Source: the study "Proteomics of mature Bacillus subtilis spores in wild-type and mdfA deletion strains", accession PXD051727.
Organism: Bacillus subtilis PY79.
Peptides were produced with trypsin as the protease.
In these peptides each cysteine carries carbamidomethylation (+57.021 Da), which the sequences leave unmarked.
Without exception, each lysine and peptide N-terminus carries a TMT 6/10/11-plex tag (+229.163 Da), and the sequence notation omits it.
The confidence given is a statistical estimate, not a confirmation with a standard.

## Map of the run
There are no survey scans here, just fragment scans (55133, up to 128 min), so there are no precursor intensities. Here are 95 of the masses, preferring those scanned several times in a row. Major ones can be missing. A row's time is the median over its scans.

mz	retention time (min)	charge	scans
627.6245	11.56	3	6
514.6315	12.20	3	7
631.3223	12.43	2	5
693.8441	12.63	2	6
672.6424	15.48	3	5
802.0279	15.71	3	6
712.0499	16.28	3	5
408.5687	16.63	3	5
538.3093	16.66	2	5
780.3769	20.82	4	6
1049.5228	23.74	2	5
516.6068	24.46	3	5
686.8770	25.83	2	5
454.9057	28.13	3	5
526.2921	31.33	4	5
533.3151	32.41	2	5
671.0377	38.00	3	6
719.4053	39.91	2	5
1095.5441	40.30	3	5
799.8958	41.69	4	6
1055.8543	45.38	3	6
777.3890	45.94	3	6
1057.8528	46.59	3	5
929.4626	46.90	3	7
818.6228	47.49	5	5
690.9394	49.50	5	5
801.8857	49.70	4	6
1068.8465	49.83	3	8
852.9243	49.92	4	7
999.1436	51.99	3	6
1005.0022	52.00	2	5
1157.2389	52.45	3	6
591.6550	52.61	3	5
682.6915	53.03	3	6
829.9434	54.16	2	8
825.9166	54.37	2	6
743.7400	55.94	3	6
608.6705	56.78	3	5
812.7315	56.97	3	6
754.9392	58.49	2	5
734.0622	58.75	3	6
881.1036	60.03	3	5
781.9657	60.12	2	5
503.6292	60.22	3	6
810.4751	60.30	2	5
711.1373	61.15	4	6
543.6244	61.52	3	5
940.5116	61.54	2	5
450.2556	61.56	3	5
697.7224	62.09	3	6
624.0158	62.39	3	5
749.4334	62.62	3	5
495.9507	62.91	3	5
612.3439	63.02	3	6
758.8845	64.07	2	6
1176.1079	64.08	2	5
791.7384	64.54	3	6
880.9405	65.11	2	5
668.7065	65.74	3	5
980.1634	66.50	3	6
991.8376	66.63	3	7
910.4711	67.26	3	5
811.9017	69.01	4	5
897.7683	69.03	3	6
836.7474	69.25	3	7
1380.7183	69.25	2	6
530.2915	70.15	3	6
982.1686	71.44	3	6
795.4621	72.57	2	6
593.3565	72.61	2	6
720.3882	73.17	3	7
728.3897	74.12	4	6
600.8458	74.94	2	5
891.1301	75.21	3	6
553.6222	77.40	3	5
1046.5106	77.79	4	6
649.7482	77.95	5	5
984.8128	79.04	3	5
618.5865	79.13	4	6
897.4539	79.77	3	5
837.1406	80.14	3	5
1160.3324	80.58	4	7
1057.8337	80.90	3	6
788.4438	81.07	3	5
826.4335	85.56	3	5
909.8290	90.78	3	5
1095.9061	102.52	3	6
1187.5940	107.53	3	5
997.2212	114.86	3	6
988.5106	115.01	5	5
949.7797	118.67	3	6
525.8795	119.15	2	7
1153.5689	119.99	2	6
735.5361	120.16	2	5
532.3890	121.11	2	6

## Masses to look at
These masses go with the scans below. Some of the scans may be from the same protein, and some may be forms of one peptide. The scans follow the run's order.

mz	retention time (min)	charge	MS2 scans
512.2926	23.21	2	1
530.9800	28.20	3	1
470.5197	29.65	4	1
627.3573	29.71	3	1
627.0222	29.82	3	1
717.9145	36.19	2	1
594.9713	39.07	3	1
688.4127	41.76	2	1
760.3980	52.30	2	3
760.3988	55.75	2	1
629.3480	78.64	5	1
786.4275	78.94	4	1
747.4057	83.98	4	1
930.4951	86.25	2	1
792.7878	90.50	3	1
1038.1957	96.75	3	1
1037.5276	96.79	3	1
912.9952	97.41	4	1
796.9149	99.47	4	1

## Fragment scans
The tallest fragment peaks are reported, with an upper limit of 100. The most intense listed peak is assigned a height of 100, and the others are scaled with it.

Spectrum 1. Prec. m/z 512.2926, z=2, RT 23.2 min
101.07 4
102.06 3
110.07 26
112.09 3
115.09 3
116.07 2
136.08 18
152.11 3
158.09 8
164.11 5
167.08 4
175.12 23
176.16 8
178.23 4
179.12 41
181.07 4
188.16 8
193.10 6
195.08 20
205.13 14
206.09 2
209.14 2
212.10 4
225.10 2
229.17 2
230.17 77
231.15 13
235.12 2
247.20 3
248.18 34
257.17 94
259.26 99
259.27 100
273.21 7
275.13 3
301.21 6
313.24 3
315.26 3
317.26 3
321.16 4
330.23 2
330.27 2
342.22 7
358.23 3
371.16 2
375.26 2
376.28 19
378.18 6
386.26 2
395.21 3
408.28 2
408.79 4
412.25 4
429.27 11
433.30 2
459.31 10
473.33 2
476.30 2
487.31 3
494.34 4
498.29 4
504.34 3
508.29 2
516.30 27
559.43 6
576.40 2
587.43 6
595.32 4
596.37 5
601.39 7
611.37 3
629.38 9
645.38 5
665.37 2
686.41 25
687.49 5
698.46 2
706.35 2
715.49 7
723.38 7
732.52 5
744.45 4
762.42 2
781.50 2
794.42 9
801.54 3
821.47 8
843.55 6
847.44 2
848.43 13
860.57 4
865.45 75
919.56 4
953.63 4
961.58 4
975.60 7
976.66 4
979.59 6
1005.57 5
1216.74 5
Peptide matches:
1. AQSIGYR (confidence 99%)
Peak annotations:
* 101.07 = immonium Q
* 112.09 = immonium R-NH3
* 136.08 = immonium Y
* 158.09 = y1-NH3
* 175.12 = y1
* 230.17 = cleaved tag
* 273.21 = a1
* 301.21 = b1
* 321.16 = y2-NH3
* 378.18 = y3-NH3
* 395.21 = y3
* 429.27 = b2
* 498.29 = b3-H2O
* 508.29 = y4
* 516.30 = b3
* 595.32 = y5
* 601.39 = a4
* 611.37 = b4-H2O
* 629.38 = b4
* 686.41 = b5
* 706.35 = y6-NH3
* 723.38 = y6

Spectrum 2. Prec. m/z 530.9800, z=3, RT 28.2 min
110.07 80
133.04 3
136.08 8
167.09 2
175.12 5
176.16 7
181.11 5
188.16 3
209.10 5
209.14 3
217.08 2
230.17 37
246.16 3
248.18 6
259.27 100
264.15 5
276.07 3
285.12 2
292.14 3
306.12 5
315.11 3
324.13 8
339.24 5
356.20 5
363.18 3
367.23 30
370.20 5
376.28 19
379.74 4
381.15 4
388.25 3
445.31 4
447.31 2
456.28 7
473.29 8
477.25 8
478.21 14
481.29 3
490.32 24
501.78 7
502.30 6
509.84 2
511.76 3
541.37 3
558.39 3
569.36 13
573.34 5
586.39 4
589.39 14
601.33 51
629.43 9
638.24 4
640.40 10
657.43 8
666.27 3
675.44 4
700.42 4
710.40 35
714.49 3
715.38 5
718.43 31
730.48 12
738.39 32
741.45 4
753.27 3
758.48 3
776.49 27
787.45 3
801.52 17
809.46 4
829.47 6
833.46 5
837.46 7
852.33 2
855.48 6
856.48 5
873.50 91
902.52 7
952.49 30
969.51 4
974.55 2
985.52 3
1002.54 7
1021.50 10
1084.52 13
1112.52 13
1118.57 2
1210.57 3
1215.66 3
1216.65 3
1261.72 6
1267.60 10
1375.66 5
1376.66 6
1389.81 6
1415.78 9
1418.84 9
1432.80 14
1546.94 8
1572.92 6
Peptide matches:
1. RSLATN[Deamidated]EVNK (confidence 99%)
Peak annotations:
* 230.17 = cleaved tag
* 376.28 = y1
* 379.74 = b5++
* 445.31 = a2
* 456.28 = b2-NH3
* 490.32 = y2
* 501.78 = b7++
* 558.39 = a3
* 569.36 = b3-NH3
* 586.39 = b3
* 589.39 = y3
* 629.43 = a4
* 640.40 = b4-NH3
* 657.43 = b4
* 700.42 = y4-H2O
* 718.43 = y4
* 730.48 = a5
* 741.45 = b5-NH3
* 758.48 = b5
* 833.46 = y5
* 855.48 = b6-H2O
* 856.48 = b6-NH3
* 873.50 = b6
* 974.55 = a7
* 985.52 = b7-NH3
* 1002.54 = b7
* 1215.66 = b9

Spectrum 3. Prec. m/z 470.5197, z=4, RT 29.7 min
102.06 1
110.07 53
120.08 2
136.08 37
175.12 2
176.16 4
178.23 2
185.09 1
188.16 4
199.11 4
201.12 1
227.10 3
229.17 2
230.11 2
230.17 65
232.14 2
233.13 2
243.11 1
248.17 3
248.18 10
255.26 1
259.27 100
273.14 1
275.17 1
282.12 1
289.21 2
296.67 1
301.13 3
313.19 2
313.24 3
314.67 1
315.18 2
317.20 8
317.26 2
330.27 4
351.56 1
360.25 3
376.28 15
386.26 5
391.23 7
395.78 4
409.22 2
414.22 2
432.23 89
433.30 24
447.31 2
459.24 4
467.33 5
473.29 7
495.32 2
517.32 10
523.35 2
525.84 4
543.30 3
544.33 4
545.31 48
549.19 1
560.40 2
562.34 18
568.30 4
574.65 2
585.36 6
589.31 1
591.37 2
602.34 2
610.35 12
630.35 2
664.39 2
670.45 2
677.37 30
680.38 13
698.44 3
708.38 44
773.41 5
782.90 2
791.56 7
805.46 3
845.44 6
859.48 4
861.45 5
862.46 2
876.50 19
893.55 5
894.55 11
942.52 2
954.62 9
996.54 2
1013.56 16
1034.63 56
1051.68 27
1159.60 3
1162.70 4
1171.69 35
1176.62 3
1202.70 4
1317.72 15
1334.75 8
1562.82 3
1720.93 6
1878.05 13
Peptide matches:
1. SDIYHKDEGK (confidence 99%)
Peak annotations:
* 102.06 = immonium E
* 110.07 = immonium H
* 136.08 = immonium Y
* 230.17 = cleaved tag
* 273.14 = internal YH-CO
* 289.21 = a1
* 301.13 = internal YH
* 317.20 = b1
* 376.28 = y1
* 391.23 = y6+++
* 414.22 = b2-H2O
* 432.23 = b2
* 433.30 = y2
* 467.33 = internal HK-CO
* 473.29 = internal KD
* 495.32 = internal HK
* 517.32 = a3
* 544.33 = y3-H2O
* 545.31 = b3
* 562.34 = y3
* 602.34 = internal KDE
* 610.35 = internal HKD
* 677.37 = y4
* 680.38 = a4
* 708.38 = b4
* 773.41 = internal YHKD
* 845.44 = b5
* 1034.63 = y5
* 1171.69 = y6
* 1202.70 = b6
* 1317.72 = b7
* 1334.75 = y7

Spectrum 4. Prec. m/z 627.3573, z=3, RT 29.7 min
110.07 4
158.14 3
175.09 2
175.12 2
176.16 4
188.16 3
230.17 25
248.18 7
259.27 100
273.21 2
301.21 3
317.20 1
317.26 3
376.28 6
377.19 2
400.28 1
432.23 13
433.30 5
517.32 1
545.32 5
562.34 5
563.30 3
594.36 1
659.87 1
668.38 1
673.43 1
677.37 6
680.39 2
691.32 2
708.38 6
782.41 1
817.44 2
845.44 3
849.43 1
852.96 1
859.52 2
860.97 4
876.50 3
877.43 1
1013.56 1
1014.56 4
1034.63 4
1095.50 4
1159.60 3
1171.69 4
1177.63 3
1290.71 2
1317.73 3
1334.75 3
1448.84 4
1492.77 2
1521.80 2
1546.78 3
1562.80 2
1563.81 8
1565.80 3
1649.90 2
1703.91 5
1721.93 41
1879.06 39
Peptide matches:
1. SDIYHKDEGK isolated at M+1 (confidence 99%)
Peak annotations:
* 110.07 = immonium H
* 230.17 = cleaved tag
* 317.20 = b1
* 376.28 = y1
* 432.23 = b2
* 433.30 = y2
* 517.32 = a3
* 545.32 = b3
* 562.34 = y3
* 677.37 = y4
* 680.39 = a4
* 708.38 = b4
* 817.44 = a5
* 845.44 = b5
* 1034.63 = y5
* 1171.69 = y6
* 1317.73 = b7
* 1334.75 = y7
* 1879.06 = precursor

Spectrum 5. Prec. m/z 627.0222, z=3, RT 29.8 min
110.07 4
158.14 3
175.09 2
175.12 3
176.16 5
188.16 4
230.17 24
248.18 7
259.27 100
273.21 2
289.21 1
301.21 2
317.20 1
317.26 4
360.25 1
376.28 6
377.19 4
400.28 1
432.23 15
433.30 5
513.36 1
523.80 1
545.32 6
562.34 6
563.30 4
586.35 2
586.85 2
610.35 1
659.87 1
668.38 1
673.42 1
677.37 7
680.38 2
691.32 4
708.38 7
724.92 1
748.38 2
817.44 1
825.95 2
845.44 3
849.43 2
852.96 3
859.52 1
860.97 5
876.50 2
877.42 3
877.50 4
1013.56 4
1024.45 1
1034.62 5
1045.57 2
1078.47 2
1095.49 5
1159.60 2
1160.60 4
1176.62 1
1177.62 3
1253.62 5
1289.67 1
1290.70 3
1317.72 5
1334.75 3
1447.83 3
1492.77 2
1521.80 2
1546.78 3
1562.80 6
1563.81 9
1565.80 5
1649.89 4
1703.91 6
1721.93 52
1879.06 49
Same neutral mass as scan 3, in a different charge state and at about the same time. Shared peaks include scan 3's b5, b7, y1, y2, y3, y4, y5 and y7.
Peptide matches:
1. SDIYHKDEGK (confidence 99%)
Peak annotations:
* 110.07 = immonium H
* 230.17 = cleaved tag
* 289.21 = a1
* 317.20 = b1
* 376.28 = y1
* 432.23 = b2
* 433.30 = y2
* 545.32 = b3
* 562.34 = y3
* 586.35 = y6++
* 586.85 = y6++ isotope
* 677.37 = y4
* 680.38 = a4
* 708.38 = b4
* 817.44 = a5
* 845.44 = b5
* 1034.62 = y5
* 1317.72 = b7
* 1334.75 = y7
* 1447.83 = y8
* 1879.06 = precursor

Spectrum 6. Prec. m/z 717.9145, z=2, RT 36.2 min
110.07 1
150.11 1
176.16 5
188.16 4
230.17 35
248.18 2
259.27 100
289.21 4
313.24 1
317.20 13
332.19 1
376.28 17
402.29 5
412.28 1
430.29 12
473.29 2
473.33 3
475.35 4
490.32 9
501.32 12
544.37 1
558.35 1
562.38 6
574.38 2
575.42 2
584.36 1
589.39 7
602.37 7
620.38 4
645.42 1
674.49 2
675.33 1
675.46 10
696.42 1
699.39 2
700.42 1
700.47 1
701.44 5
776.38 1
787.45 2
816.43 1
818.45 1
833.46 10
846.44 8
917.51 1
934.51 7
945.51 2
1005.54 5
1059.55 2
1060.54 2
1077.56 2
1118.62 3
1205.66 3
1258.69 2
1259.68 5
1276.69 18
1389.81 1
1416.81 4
Against scan 2, the neutral mass is about 156.10 Da lighter. Recurring here: scan 2's y1, y2, y3 and y5. Shifted by that mass: scan 2's b3 to 430.29 (b2 here), b4 to 501.32 (b3 here), b5 to 602.37 (b4 here), b7 to 846.44 (b6 here), b9 to 1059.55 (b8 here).
Peptide matches:
1. SLATN[Deamidated]EVNK (confidence 98%)
Peak annotations:
* 230.17 = cleaved tag
* 289.21 = a1
* 317.20 = b1
* 376.28 = y1
* 402.29 = a2
* 412.28 = b2-H2O
* 430.29 = b2
* 473.29 = y2-NH3
* 473.33 = a3
* 490.32 = y2
* 501.32 = b3
* 574.38 = a4
* 584.36 = b4-H2O
* 589.39 = y3
* 602.37 = b4
* 699.39 = b5-H2O
* 700.42 = y4-H2O
* 816.43 = y5-NH3
* 818.45 = a6
* 833.46 = y5
* 846.44 = b6
* 934.51 = y6
* 945.51 = b7
* 1005.54 = y7
* 1059.55 = b8
* 1118.62 = y8

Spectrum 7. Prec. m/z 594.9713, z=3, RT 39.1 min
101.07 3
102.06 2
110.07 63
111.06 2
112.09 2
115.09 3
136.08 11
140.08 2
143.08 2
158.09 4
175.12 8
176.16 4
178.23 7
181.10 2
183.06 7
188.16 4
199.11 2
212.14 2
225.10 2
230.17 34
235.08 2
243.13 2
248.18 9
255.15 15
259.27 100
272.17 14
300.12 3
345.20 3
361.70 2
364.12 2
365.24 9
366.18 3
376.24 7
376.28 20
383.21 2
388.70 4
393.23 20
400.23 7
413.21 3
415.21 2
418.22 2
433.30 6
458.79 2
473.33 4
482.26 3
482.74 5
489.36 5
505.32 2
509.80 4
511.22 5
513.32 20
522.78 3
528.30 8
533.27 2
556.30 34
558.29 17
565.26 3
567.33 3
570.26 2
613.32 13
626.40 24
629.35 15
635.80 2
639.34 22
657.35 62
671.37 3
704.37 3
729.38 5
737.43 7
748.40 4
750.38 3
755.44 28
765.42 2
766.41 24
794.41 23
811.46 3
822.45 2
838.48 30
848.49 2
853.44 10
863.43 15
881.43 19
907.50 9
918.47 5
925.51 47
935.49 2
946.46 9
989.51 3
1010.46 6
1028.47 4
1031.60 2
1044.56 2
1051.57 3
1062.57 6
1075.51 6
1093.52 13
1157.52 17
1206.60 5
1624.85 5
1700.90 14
Peptide matches:
1. YYTHSM[Oxidation]ELIQPR (confidence 99%)
Peak annotations:
* 101.07 = immonium Q
* 102.06 = immonium E
* 110.07 = immonium H
* 112.09 = immonium R-NH3
* 136.08 = immonium Y
* 158.09 = y1-NH3
* 175.12 = y1
* 225.10 = internal HS
* 230.17 = cleaved tag
* 235.08 = internal SM[Oxidation]
* 243.13 = internal EL
* 255.15 = y2-NH3
* 272.17 = y2
* 364.12 = internal SM[Oxidation]E
* 365.24 = a1
* 383.21 = y3-NH3
* 388.70 = b4-H2O++
* 393.23 = b1
* 400.23 = y3
* 513.32 = y4
* 528.30 = a2
* 556.30 = b2
* 570.26 = b7-H2O++
* 626.40 = y5
* 629.35 = a3
* 635.80 = b8++
* 639.34 = b3-H2O
* 657.35 = b3
* 737.43 = y6-H2O
* 755.44 = y6
* 766.41 = a4
* 794.41 = b4
* 838.48 = y7-CH4SO
* 863.43 = b5-H2O
* 925.51 = y8-CH4SO
* 989.51 = y8
* 1010.46 = b6-H2O
* 1028.47 = b6
* 1062.57 = y9-CH4SO
* 1093.52 = b7-CH4SO
* 1157.52 = b7
* 1206.60 = b8-CH4SO

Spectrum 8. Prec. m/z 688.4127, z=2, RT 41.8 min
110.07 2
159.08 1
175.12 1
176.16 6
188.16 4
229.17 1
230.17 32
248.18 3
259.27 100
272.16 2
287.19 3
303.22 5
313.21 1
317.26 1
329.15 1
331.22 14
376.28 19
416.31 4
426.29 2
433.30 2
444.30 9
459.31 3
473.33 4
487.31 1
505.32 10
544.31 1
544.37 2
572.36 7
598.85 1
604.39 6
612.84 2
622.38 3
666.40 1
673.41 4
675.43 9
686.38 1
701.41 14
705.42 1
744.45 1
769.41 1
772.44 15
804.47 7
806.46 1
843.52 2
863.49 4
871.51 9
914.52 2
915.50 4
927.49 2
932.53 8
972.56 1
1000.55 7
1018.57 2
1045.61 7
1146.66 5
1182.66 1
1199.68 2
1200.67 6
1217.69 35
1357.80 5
Peptide matches:
1. TIQEAVEK (confidence 99%)
Peak annotations:
* 230.17 = cleaved tag
* 303.22 = a1
* 329.15 = internal QEA
* 331.22 = b1
* 376.28 = y1
* 416.31 = a2
* 426.29 = b2-H2O
* 444.30 = b2
* 487.31 = y2-H2O
* 505.32 = y2
* 544.37 = a3
* 572.36 = b3
* 604.39 = y3
* 673.41 = a4
* 675.43 = y4
* 701.41 = b4
* 744.45 = a5
* 772.44 = b5
* 804.47 = y5
* 843.52 = a6
* 871.51 = b6
* 914.52 = y6-H2O
* 915.50 = y6-NH3
* 932.53 = y6
* 972.56 = a7
* 1000.55 = b7
* 1045.61 = y7

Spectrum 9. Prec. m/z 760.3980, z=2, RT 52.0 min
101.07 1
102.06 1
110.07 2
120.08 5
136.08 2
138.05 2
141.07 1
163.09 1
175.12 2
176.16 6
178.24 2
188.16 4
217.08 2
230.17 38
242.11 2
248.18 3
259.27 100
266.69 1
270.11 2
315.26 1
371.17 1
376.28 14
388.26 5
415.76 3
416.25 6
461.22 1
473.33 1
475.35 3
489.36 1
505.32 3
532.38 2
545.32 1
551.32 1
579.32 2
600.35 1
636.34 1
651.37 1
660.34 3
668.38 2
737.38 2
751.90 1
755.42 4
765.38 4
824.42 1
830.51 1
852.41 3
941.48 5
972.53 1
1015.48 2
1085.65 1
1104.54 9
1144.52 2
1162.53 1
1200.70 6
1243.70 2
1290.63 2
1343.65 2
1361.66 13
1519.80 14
Peptide matches:
1. WYGESYEK (confidence 99%)
Peak annotations:
* 102.06 = immonium E
* 136.08 = immonium Y
* 230.17 = cleaved tag
* 376.28 = y1
* 388.26 = a1
* 416.25 = b1
* 505.32 = y2
* 551.32 = a2
* 579.32 = b2
* 636.34 = b3
* 668.38 = y3
* 737.38 = a4
* 755.42 = y4
* 765.38 = b4
* 824.42 = a5
* 852.41 = b5
* 941.48 = y6
* 1015.48 = b6
* 1104.54 = y7
* 1144.52 = b7
* 1519.80 = precursor

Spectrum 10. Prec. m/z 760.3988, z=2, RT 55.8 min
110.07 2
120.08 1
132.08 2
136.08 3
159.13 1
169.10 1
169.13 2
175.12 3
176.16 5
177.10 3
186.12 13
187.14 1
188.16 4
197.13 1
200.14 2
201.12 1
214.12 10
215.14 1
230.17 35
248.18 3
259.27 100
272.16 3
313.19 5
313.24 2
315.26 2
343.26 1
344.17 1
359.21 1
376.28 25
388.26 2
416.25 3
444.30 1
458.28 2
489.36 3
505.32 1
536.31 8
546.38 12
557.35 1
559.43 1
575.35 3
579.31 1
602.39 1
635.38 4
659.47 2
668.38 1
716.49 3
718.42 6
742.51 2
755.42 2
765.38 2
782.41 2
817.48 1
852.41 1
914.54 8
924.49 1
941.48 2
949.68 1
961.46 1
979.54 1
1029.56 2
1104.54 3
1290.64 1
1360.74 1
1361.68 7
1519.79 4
The same precursor as scan 9, but 4 min later. Recurring here: that scan's b4, b5, y1, y2, y3, y4, y6 and y7.
Peptide matches:
1. WYGESYEK (confidence 90%)
Peak annotations:
* 136.08 = immonium Y
* 230.17 = cleaved tag
* 376.28 = y1
* 388.26 = a1
* 416.25 = b1
* 505.32 = y2
* 579.31 = b2
* 668.38 = y3
* 755.42 = y4
* 765.38 = b4
* 852.41 = b5
* 941.48 = y6
* 1104.54 = y7
* 1519.79 = precursor

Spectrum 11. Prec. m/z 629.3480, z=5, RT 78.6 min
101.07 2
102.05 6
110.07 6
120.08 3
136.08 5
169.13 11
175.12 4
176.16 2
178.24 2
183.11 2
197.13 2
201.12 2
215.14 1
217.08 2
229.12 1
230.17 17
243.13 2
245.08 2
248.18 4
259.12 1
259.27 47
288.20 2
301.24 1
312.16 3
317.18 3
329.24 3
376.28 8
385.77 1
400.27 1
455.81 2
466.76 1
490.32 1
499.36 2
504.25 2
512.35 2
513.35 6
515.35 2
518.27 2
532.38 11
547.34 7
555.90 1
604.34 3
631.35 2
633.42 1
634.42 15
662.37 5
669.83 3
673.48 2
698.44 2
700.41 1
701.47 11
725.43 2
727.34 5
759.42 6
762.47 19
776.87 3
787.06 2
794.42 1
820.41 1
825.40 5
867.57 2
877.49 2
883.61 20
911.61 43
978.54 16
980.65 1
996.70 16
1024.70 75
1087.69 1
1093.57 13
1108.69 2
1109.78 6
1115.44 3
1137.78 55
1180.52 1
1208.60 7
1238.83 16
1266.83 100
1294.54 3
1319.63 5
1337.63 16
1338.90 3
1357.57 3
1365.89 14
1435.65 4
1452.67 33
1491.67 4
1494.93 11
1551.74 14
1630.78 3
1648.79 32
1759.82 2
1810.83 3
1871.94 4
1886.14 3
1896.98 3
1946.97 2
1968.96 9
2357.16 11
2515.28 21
Peptide matches:
1. NKPILLEVEPVDEDDTDTEKR (confidence 99%)
Peak annotations:
* 102.05 = immonium E
* 169.13 = internal PV-CO
* 175.12 = y1
* 197.13 = internal PV
* 201.12 = internal EV-CO
* 215.14 = internal LE-CO
* 217.08 = internal DT
* 229.12 = internal EV
* 230.17 = cleaved tag
* 243.13 = internal LE
* 245.08 = internal DE
* 312.16 = internal PVD
* 515.35 = y2-NH3
* 532.38 = y2
* 673.48 = a2
* 701.47 = b2
* 762.47 = y4
* 877.49 = y5
* 883.61 = a4
* 911.61 = b4
* 978.54 = y6
* 996.70 = a5
* 1024.70 = b5
* 1093.57 = y7
* 1109.78 = a6
* 1137.78 = b6
* 1208.60 = y8
* 1238.83 = a7
* 1266.83 = b7
* 1319.63 = y9-H2O
* 1365.89 = b8
* 1435.65 = y10-NH3
* 1452.67 = y10
* 1494.93 = b9
* 1551.74 = y11
* 1630.78 = y12-H2O
* 1648.79 = y12
* 1759.82 = y13-H2O

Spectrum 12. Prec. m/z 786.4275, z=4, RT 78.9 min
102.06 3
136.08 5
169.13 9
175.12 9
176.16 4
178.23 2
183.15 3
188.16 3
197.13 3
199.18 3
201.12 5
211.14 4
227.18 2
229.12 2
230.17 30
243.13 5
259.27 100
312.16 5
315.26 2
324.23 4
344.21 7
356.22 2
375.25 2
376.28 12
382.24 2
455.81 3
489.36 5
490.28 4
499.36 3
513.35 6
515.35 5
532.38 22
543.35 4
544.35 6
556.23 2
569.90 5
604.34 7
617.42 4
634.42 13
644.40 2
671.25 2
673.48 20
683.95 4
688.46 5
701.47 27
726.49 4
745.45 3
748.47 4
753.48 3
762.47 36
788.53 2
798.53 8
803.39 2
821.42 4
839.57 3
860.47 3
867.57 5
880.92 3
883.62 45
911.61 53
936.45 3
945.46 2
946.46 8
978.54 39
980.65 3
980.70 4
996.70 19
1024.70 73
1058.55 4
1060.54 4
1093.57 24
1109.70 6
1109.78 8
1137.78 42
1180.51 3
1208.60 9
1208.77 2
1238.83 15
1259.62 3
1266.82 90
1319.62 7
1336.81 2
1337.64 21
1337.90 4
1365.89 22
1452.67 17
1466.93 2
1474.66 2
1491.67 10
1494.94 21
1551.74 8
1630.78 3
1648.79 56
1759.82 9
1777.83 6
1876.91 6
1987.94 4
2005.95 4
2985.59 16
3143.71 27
The same neutral mass as scan 11, in a different charge state and at about the same time. The peaks in common include that scan's y2, y4, y6, y7, y8, y10, y11 and y12.
Peptide matches:
1. NKPILLEVEPVDEDDTDTEKR (confidence 90%)
Peak annotations:
* 102.06 = immonium E
* 169.13 = internal PV-CO
* 175.12 = y1
* 183.15 = internal PI-CO
* 197.13 = internal PV
* 199.18 = internal IL-CO
* 201.12 = internal EV-CO
* 211.14 = internal PI
* 227.18 = internal IL
* 229.12 = internal EV
* 230.17 = cleaved tag
* 243.13 = internal LE
* 312.16 = internal PVD
* 324.23 = internal PIL
* 344.21 = b1
* 356.22 = internal LLE
* 515.35 = y2-NH3
* 532.38 = y2
* 556.23 = internal PVDED
* 644.40 = y3-NH3
* 671.25 = internal PVDEDD
* 673.48 = a2
* 701.47 = b2
* 745.45 = y4-NH3
* 762.47 = y4
* 798.53 = b3
* 860.47 = y5-NH3
* 883.62 = a4
* 911.61 = b4
* 978.54 = y6
* 996.70 = a5
* 1024.70 = b5
* 1093.57 = y7
* 1109.78 = a6
* 1137.78 = b6
* 1208.60 = y8
* 1238.83 = a7
* 1266.82 = b7
* 1337.64 = y9
* 1337.90 = a8
* 1365.89 = b8
* 1452.67 = y10
* 1466.93 = a9
* 1494.94 = b9
* 1551.74 = y11
* 1630.78 = y12-H2O
* 1648.79 = y12
* 1759.82 = y13-H2O
* 1777.83 = y13
* 1876.91 = y14
* 1987.94 = y15-H2O
* 2005.95 = y15
Looks chimeric with: VM[Oxidation]QPEDLAEYM[Oxidation]VAQLK (3+, m/z 785.75): y1 376.28, y2 489.36, b3 604.34, y3 617.42, y4 688.46, b6 945.46, b7 1058.55

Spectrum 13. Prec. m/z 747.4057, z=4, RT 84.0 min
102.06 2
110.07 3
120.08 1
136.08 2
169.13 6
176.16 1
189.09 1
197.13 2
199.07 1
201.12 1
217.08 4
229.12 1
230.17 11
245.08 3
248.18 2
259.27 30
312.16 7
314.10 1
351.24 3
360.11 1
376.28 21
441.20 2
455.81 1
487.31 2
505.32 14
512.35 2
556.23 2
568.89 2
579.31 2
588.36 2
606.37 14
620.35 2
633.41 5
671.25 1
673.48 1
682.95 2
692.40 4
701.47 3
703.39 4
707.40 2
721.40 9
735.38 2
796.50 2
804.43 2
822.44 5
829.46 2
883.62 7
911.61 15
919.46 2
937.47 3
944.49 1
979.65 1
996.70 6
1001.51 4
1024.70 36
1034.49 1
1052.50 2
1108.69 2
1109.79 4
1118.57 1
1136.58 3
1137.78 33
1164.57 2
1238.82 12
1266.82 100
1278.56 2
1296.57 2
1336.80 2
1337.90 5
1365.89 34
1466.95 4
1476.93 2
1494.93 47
Relative to scan 12, this peptide measures about 156.09 Da lighter. Recurring here: scan 12's b2, b4, b5, b6, b7, b8 and b9. Moved by the same mass: that scan's y4 to 606.37 (y3 here), y6 to 822.44 (y5 here), y7 to 937.47 (y6 here), y8 to 1052.50 (y7 here), y10 to 1296.57 (y9 here).
Peptide matches:
1. NKPILLEVEPVDEDDTDTEK (confidence 99%)
Peak annotations:
* 102.06 = immonium E
* 169.13 = internal PV-CO
* 189.09 = internal DT-CO
* 197.13 = internal PV
* 199.07 = internal DT-H2O
* 201.12 = internal EV-CO
* 217.08 = internal DT
* 229.12 = internal EV
* 230.17 = cleaved tag
* 245.08 = internal DE
* 312.16 = internal PVD
* 351.24 = b2++
* 360.11 = internal DED
* 376.28 = y1
* 441.20 = internal EPVD
* 487.31 = y2-H2O
* 505.32 = y2
* 556.23 = internal PVDED
* 588.36 = y3-H2O
* 606.37 = y3
* 671.25 = internal PVDEDD
* 673.48 = a2
* 701.47 = b2
* 703.39 = y4-H2O
* 721.40 = y4
* 796.50 = b10++
* 804.43 = y5-H2O
* 822.44 = y5
* 883.62 = a4
* 911.61 = b4
* 919.46 = y6-H2O
* 937.47 = y6
* 996.70 = a5
* 1024.70 = b5
* 1034.49 = y7-H2O
* 1052.50 = y7
* 1109.79 = a6
* 1137.78 = b6
* 1238.82 = a7
* 1266.82 = b7
* 1278.56 = y9-H2O
* 1296.57 = y9
* 1337.90 = a8
* 1365.89 = b8
* 1466.95 = a9
* 1476.93 = b9-H2O
* 1494.93 = b9

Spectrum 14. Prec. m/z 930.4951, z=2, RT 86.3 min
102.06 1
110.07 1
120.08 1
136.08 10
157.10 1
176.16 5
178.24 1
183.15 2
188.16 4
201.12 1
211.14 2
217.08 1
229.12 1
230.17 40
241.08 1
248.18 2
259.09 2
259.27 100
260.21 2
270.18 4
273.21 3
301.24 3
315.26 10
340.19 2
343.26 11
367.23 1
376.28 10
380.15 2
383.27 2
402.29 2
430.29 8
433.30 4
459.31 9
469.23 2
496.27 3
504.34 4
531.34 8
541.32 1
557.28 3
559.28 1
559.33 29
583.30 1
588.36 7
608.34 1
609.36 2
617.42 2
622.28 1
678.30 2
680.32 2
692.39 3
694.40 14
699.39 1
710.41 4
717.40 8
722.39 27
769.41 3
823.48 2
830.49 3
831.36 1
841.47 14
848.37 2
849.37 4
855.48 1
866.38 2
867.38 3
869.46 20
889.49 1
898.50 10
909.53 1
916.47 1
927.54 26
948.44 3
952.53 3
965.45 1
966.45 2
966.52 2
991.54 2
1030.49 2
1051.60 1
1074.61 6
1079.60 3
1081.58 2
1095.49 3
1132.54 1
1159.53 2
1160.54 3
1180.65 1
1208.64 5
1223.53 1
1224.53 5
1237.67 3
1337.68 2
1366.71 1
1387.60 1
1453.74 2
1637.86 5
Peptide matches:
1. LSEYFPIEEM[Oxidation]K (confidence 99%)
Peak annotations:
* 102.06 = immonium E
* 120.08 = immonium F
* 136.08 = immonium Y
* 230.17 = cleaved tag
* 315.26 = a1
* 340.19 = internal PIE
* 343.26 = b1
* 376.28 = y1
* 380.15 = internal SEY
* 402.29 = a2
* 430.29 = b2
* 459.31 = y2-CH4SO
* 469.23 = internal PIEE
* 496.27 = y6++
* 531.34 = a3
* 541.32 = b3-H2O
* 559.33 = b3
* 588.36 = y3-CH4SO
* 694.40 = a4
* 717.40 = y4-CH4SO
* 722.39 = b4
* 830.49 = y5-CH4SO
* 841.47 = a5
* 869.46 = b5
* 898.50 = precursor-CH4SO++
* 927.54 = y6-CH4SO
* 966.52 = b6
* 991.54 = y6
* 1051.60 = a7
* 1074.61 = y7-CH4SO
* 1079.60 = b7
* 1180.65 = a8
* 1208.64 = b8
* 1237.67 = y8-CH4SO
* 1337.68 = b9
* 1366.71 = y9-CH4SO
* 1453.74 = y10-CH4SO

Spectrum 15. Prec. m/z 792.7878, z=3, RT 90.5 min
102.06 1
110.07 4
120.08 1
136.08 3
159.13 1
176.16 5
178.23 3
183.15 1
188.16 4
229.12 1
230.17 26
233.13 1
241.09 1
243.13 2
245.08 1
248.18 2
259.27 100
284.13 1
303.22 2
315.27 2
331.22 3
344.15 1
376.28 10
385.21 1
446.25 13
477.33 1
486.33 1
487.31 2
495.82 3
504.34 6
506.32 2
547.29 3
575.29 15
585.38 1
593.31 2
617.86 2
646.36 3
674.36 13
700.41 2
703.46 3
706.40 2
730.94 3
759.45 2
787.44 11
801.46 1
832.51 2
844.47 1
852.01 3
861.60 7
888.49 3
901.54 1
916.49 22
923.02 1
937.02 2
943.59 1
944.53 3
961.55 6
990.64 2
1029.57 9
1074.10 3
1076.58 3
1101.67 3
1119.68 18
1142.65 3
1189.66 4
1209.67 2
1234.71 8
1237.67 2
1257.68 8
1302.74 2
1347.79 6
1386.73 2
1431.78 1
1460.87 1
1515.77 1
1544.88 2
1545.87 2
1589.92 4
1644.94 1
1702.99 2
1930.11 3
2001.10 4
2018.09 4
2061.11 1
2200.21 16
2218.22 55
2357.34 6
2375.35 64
Peptide matches:
1. TDEVLEIIDEEKQK (confidence 99%)
Peak annotations:
* 102.06 = immonium E
* 230.17 = cleaved tag
* 303.22 = a1
* 331.22 = b1
* 344.15 = internal DEV
* 376.28 = y1
* 446.25 = b2
* 486.33 = y2-H2O
* 487.31 = y2-NH3
* 495.82 = y4++
* 504.34 = y2
* 547.29 = a3
* 575.29 = b3
* 617.86 = y6++
* 646.36 = a4
* 674.36 = b4
* 730.94 = y8++
* 759.45 = a5
* 787.44 = b5
* 852.01 = y10++
* 861.60 = y3
* 888.49 = a6
* 901.54 = y11++
* 916.49 = b6
* 937.02 = b12++
* 990.64 = y4
* 1029.57 = b7
* 1101.67 = y5-H2O
* 1119.68 = y5
* 1142.65 = b8
* 1234.71 = y6
* 1257.68 = b9
* 1347.79 = y7
* 1386.73 = b10
* 1460.87 = y8
* 1515.77 = b11
* 1589.92 = y9
* 1702.99 = y10
* 2001.10 = b13

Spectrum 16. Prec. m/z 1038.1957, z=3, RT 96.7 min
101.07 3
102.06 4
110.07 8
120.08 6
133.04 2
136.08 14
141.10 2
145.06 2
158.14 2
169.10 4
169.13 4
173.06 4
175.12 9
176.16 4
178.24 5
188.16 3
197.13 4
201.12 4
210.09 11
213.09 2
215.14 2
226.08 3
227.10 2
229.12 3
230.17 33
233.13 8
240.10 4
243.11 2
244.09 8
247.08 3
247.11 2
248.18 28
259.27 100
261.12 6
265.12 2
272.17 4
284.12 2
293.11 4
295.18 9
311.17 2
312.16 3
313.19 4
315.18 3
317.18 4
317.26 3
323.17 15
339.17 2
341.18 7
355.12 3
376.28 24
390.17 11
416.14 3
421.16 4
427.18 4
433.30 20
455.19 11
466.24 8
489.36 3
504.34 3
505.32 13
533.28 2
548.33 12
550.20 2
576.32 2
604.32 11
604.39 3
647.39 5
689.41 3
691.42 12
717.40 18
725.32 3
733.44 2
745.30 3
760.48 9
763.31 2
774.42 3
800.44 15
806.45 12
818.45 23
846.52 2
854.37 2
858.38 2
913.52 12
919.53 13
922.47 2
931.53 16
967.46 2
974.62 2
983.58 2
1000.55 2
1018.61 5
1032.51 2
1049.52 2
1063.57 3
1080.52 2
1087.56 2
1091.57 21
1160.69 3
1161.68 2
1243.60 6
Peptide matches:
1. ESSALTICPYEYSGYAAVIDSVEK isolated at M+2 (confidence 99%)
Peak annotations:
* 102.06 = immonium E
* 133.04 = immonium C(cam)
* 136.08 = immonium Y
* 230.17 = cleaved tag
* 376.28 = y1
* 390.17 = internal PYE
* 421.16 = internal CPY
* 505.32 = y2
* 533.28 = b3
* 550.20 = internal CPYE
* 576.32 = a4
* 604.32 = b4
* 604.39 = y3
* 689.41 = a5
* 691.42 = y4
* 717.40 = b5
* 800.44 = b6-H2O
* 806.45 = y5
* 818.45 = b6
* 913.52 = b7-H2O
* 919.53 = y6
* 931.53 = b7
* 1018.61 = y7
* 1063.57 = a8
* 1091.57 = b8

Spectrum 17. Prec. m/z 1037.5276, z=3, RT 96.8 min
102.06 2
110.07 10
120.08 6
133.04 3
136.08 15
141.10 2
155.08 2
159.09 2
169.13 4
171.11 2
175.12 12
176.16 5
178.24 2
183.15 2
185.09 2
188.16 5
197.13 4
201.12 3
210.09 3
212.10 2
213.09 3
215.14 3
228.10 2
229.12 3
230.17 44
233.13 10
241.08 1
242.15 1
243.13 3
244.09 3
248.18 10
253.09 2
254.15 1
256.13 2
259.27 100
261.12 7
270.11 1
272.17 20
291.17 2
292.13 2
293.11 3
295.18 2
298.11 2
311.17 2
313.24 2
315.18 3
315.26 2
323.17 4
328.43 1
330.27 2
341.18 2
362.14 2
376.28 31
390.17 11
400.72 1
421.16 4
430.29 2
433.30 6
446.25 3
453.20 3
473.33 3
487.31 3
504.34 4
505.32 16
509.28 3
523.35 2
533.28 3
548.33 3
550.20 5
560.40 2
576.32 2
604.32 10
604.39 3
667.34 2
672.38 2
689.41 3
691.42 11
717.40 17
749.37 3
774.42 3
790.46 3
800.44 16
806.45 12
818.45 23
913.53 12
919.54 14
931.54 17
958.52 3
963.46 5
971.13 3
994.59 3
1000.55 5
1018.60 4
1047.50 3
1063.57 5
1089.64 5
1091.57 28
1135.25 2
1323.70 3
Peptide matches:
1. ESSALTICPYEYSGYAAVIDSVEK (confidence 99%)
Peak annotations:
* 102.06 = immonium E
* 133.04 = immonium C(cam)
* 136.08 = immonium Y
* 230.17 = cleaved tag
* 242.15 = internal AAV
* 292.13 = internal GYA
* 376.28 = y1
* 390.17 = internal PYE
* 421.16 = internal CPY
* 446.25 = b2
* 487.31 = y2-H2O
* 505.32 = y2
* 533.28 = b3
* 550.20 = internal CPYE
* 576.32 = a4
* 604.32 = b4
* 604.39 = y3
* 689.41 = a5
* 691.42 = y4
* 717.40 = b5
* 790.46 = a6
* 800.44 = b6-H2O
* 806.45 = y5
* 818.45 = b6
* 913.53 = b7-H2O
* 919.54 = y6
* 931.54 = b7
* 1018.60 = y7
* 1063.57 = a8
* 1089.64 = y8
* 1091.57 = b8

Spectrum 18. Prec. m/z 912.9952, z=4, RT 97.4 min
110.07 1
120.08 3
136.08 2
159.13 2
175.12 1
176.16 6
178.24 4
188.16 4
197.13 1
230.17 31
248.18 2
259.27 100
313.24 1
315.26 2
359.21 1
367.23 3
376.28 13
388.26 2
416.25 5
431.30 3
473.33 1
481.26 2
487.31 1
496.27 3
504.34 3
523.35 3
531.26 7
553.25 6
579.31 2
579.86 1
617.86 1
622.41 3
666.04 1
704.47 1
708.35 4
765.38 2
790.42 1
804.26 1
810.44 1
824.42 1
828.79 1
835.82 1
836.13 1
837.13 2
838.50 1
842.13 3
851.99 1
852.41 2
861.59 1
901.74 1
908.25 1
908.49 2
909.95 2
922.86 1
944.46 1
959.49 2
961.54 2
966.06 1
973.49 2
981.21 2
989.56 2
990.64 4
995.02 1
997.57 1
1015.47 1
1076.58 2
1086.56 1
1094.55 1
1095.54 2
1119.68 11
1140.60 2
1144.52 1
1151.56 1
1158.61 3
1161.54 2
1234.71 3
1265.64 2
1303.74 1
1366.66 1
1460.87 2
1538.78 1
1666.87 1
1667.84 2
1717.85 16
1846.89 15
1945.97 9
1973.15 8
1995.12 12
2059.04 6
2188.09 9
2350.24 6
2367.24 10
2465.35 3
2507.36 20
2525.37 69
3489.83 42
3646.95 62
Peptide matches:
1. WYGESYEKTDEVLEIIDEEKQK isolated at M+1 (confidence 99%)
Peak annotations:
* 136.08 = immonium Y
* 230.17 = cleaved tag
* 376.28 = y1
* 388.26 = a1
* 416.25 = b1
* 431.30 = y3++
* 487.31 = y2-NH3
* 504.34 = y2
* 579.31 = b2
* 617.86 = y6++
* 765.38 = b4
* 851.99 = y10++
* 852.41 = b5
* 861.59 = y3
* 908.25 = precursor-H2O++++
* 908.49 = precursor-NH3++++
* 966.06 = y12++
* 973.49 = b12++
* 990.64 = y4
* 1015.47 = b6
* 1094.55 = b14++
* 1119.68 = y5
* 1144.52 = b7
* 1234.71 = y6
* 1460.87 = y8
* 1717.85 = b10
* 1846.89 = b11
* 1945.97 = b12
* 2059.04 = b13
* 2188.09 = b14

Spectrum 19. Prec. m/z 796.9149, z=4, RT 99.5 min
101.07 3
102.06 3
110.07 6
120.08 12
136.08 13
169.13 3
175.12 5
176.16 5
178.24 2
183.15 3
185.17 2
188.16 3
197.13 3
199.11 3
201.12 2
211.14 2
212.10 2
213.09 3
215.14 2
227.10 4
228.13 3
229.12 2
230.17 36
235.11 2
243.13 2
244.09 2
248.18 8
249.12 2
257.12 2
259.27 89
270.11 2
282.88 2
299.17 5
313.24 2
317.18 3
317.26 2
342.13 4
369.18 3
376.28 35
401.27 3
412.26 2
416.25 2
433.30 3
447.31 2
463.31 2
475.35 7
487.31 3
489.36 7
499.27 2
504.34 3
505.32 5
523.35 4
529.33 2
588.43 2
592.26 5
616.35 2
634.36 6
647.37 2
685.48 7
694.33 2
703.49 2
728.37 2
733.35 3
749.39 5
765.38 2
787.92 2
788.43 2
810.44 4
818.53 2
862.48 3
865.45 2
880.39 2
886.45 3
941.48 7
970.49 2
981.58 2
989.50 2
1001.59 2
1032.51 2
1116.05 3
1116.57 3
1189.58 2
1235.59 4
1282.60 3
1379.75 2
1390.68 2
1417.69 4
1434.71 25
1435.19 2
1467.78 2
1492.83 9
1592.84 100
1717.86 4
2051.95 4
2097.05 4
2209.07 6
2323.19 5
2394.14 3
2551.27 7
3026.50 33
Peptide matches:
1. WYGESYEKTDEVLEIIDEEK + a sodium ion in place of a proton (+21.982 Da) (site open) (confidence 40%)
Peak annotations:
* 102.06 = immonium E
* 136.08 = immonium Y
* 230.17 = cleaved tag
* 376.28 = y1
* 416.25 = b1
* 487.31 = y2-H2O
* 505.32 = y2
* 616.35 = y3-H2O
* 634.36 = y3
* 749.39 = y4
* 765.38 = b4
* 862.48 = y5
* 1467.78 = y10
* 1717.86 = b10
* 2323.19 = b15
* 2551.27 = b17

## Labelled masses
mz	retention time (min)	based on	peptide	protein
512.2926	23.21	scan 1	AQSIGYR	yjbC
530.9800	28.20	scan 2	RSLATN[Deamidated]EVNK	yjbC
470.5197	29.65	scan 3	SDIYHKDEGK	yjbC
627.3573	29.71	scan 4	SDIYHKDEGK isolated at M+1	yjbC
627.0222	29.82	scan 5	SDIYHKDEGK	yjbC
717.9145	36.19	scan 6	SLATN[Deamidated]EVNK	yjbC
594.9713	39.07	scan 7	YYTHSM[Oxidation]ELIQPR	glgD
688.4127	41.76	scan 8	TIQEAVEK	glgD
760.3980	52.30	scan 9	WYGESYEK	yjbC
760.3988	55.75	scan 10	WYGESYEK	yjbC
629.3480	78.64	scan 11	NKPILLEVEPVDEDDTDTEKR	yjbC
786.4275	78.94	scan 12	NKPILLEVEPVDEDDTDTEKR	yjbC
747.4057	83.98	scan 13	NKPILLEVEPVDEDDTDTEK	yjbC
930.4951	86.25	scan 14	LSEYFPIEEM[Oxidation]K	yjbC
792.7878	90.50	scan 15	TDEVLEIIDEEKQK	yjbC
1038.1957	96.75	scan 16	ESSALTICPYEYSGYAAVIDSVEK isolated at M+2	glgD
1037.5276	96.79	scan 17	ESSALTICPYEYSGYAAVIDSVEK	glgD
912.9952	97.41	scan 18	WYGESYEKTDEVLEIIDEEKQK isolated at M+1	yjbC
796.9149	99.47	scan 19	WYGESYEKTDEVLEIIDEEK and a sodium ion in place of a proton (+21.982 Da), position not fixed by the fragments (only a guess)	yjbC, if the peptide is right

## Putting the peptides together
- Scans 1, 2, 3, 4, 5, 6, 9, 10, 11, 12, 13, 14, 15 and 18: 10 peptides of Putative acetyltransferase YjbC (yjbC, O31601). These scans cover residues 7-17, 30-39, 80-100, 112-118, 120-129 and 164-185 of its 192 residues. Scan 19 may belong here too.
- Scans 7, 8, 16 and 17: 3 peptides of Glycogen biosynthesis protein GlgD (glgD, P39124). These scans cover residues 182-225 of its 343 residues.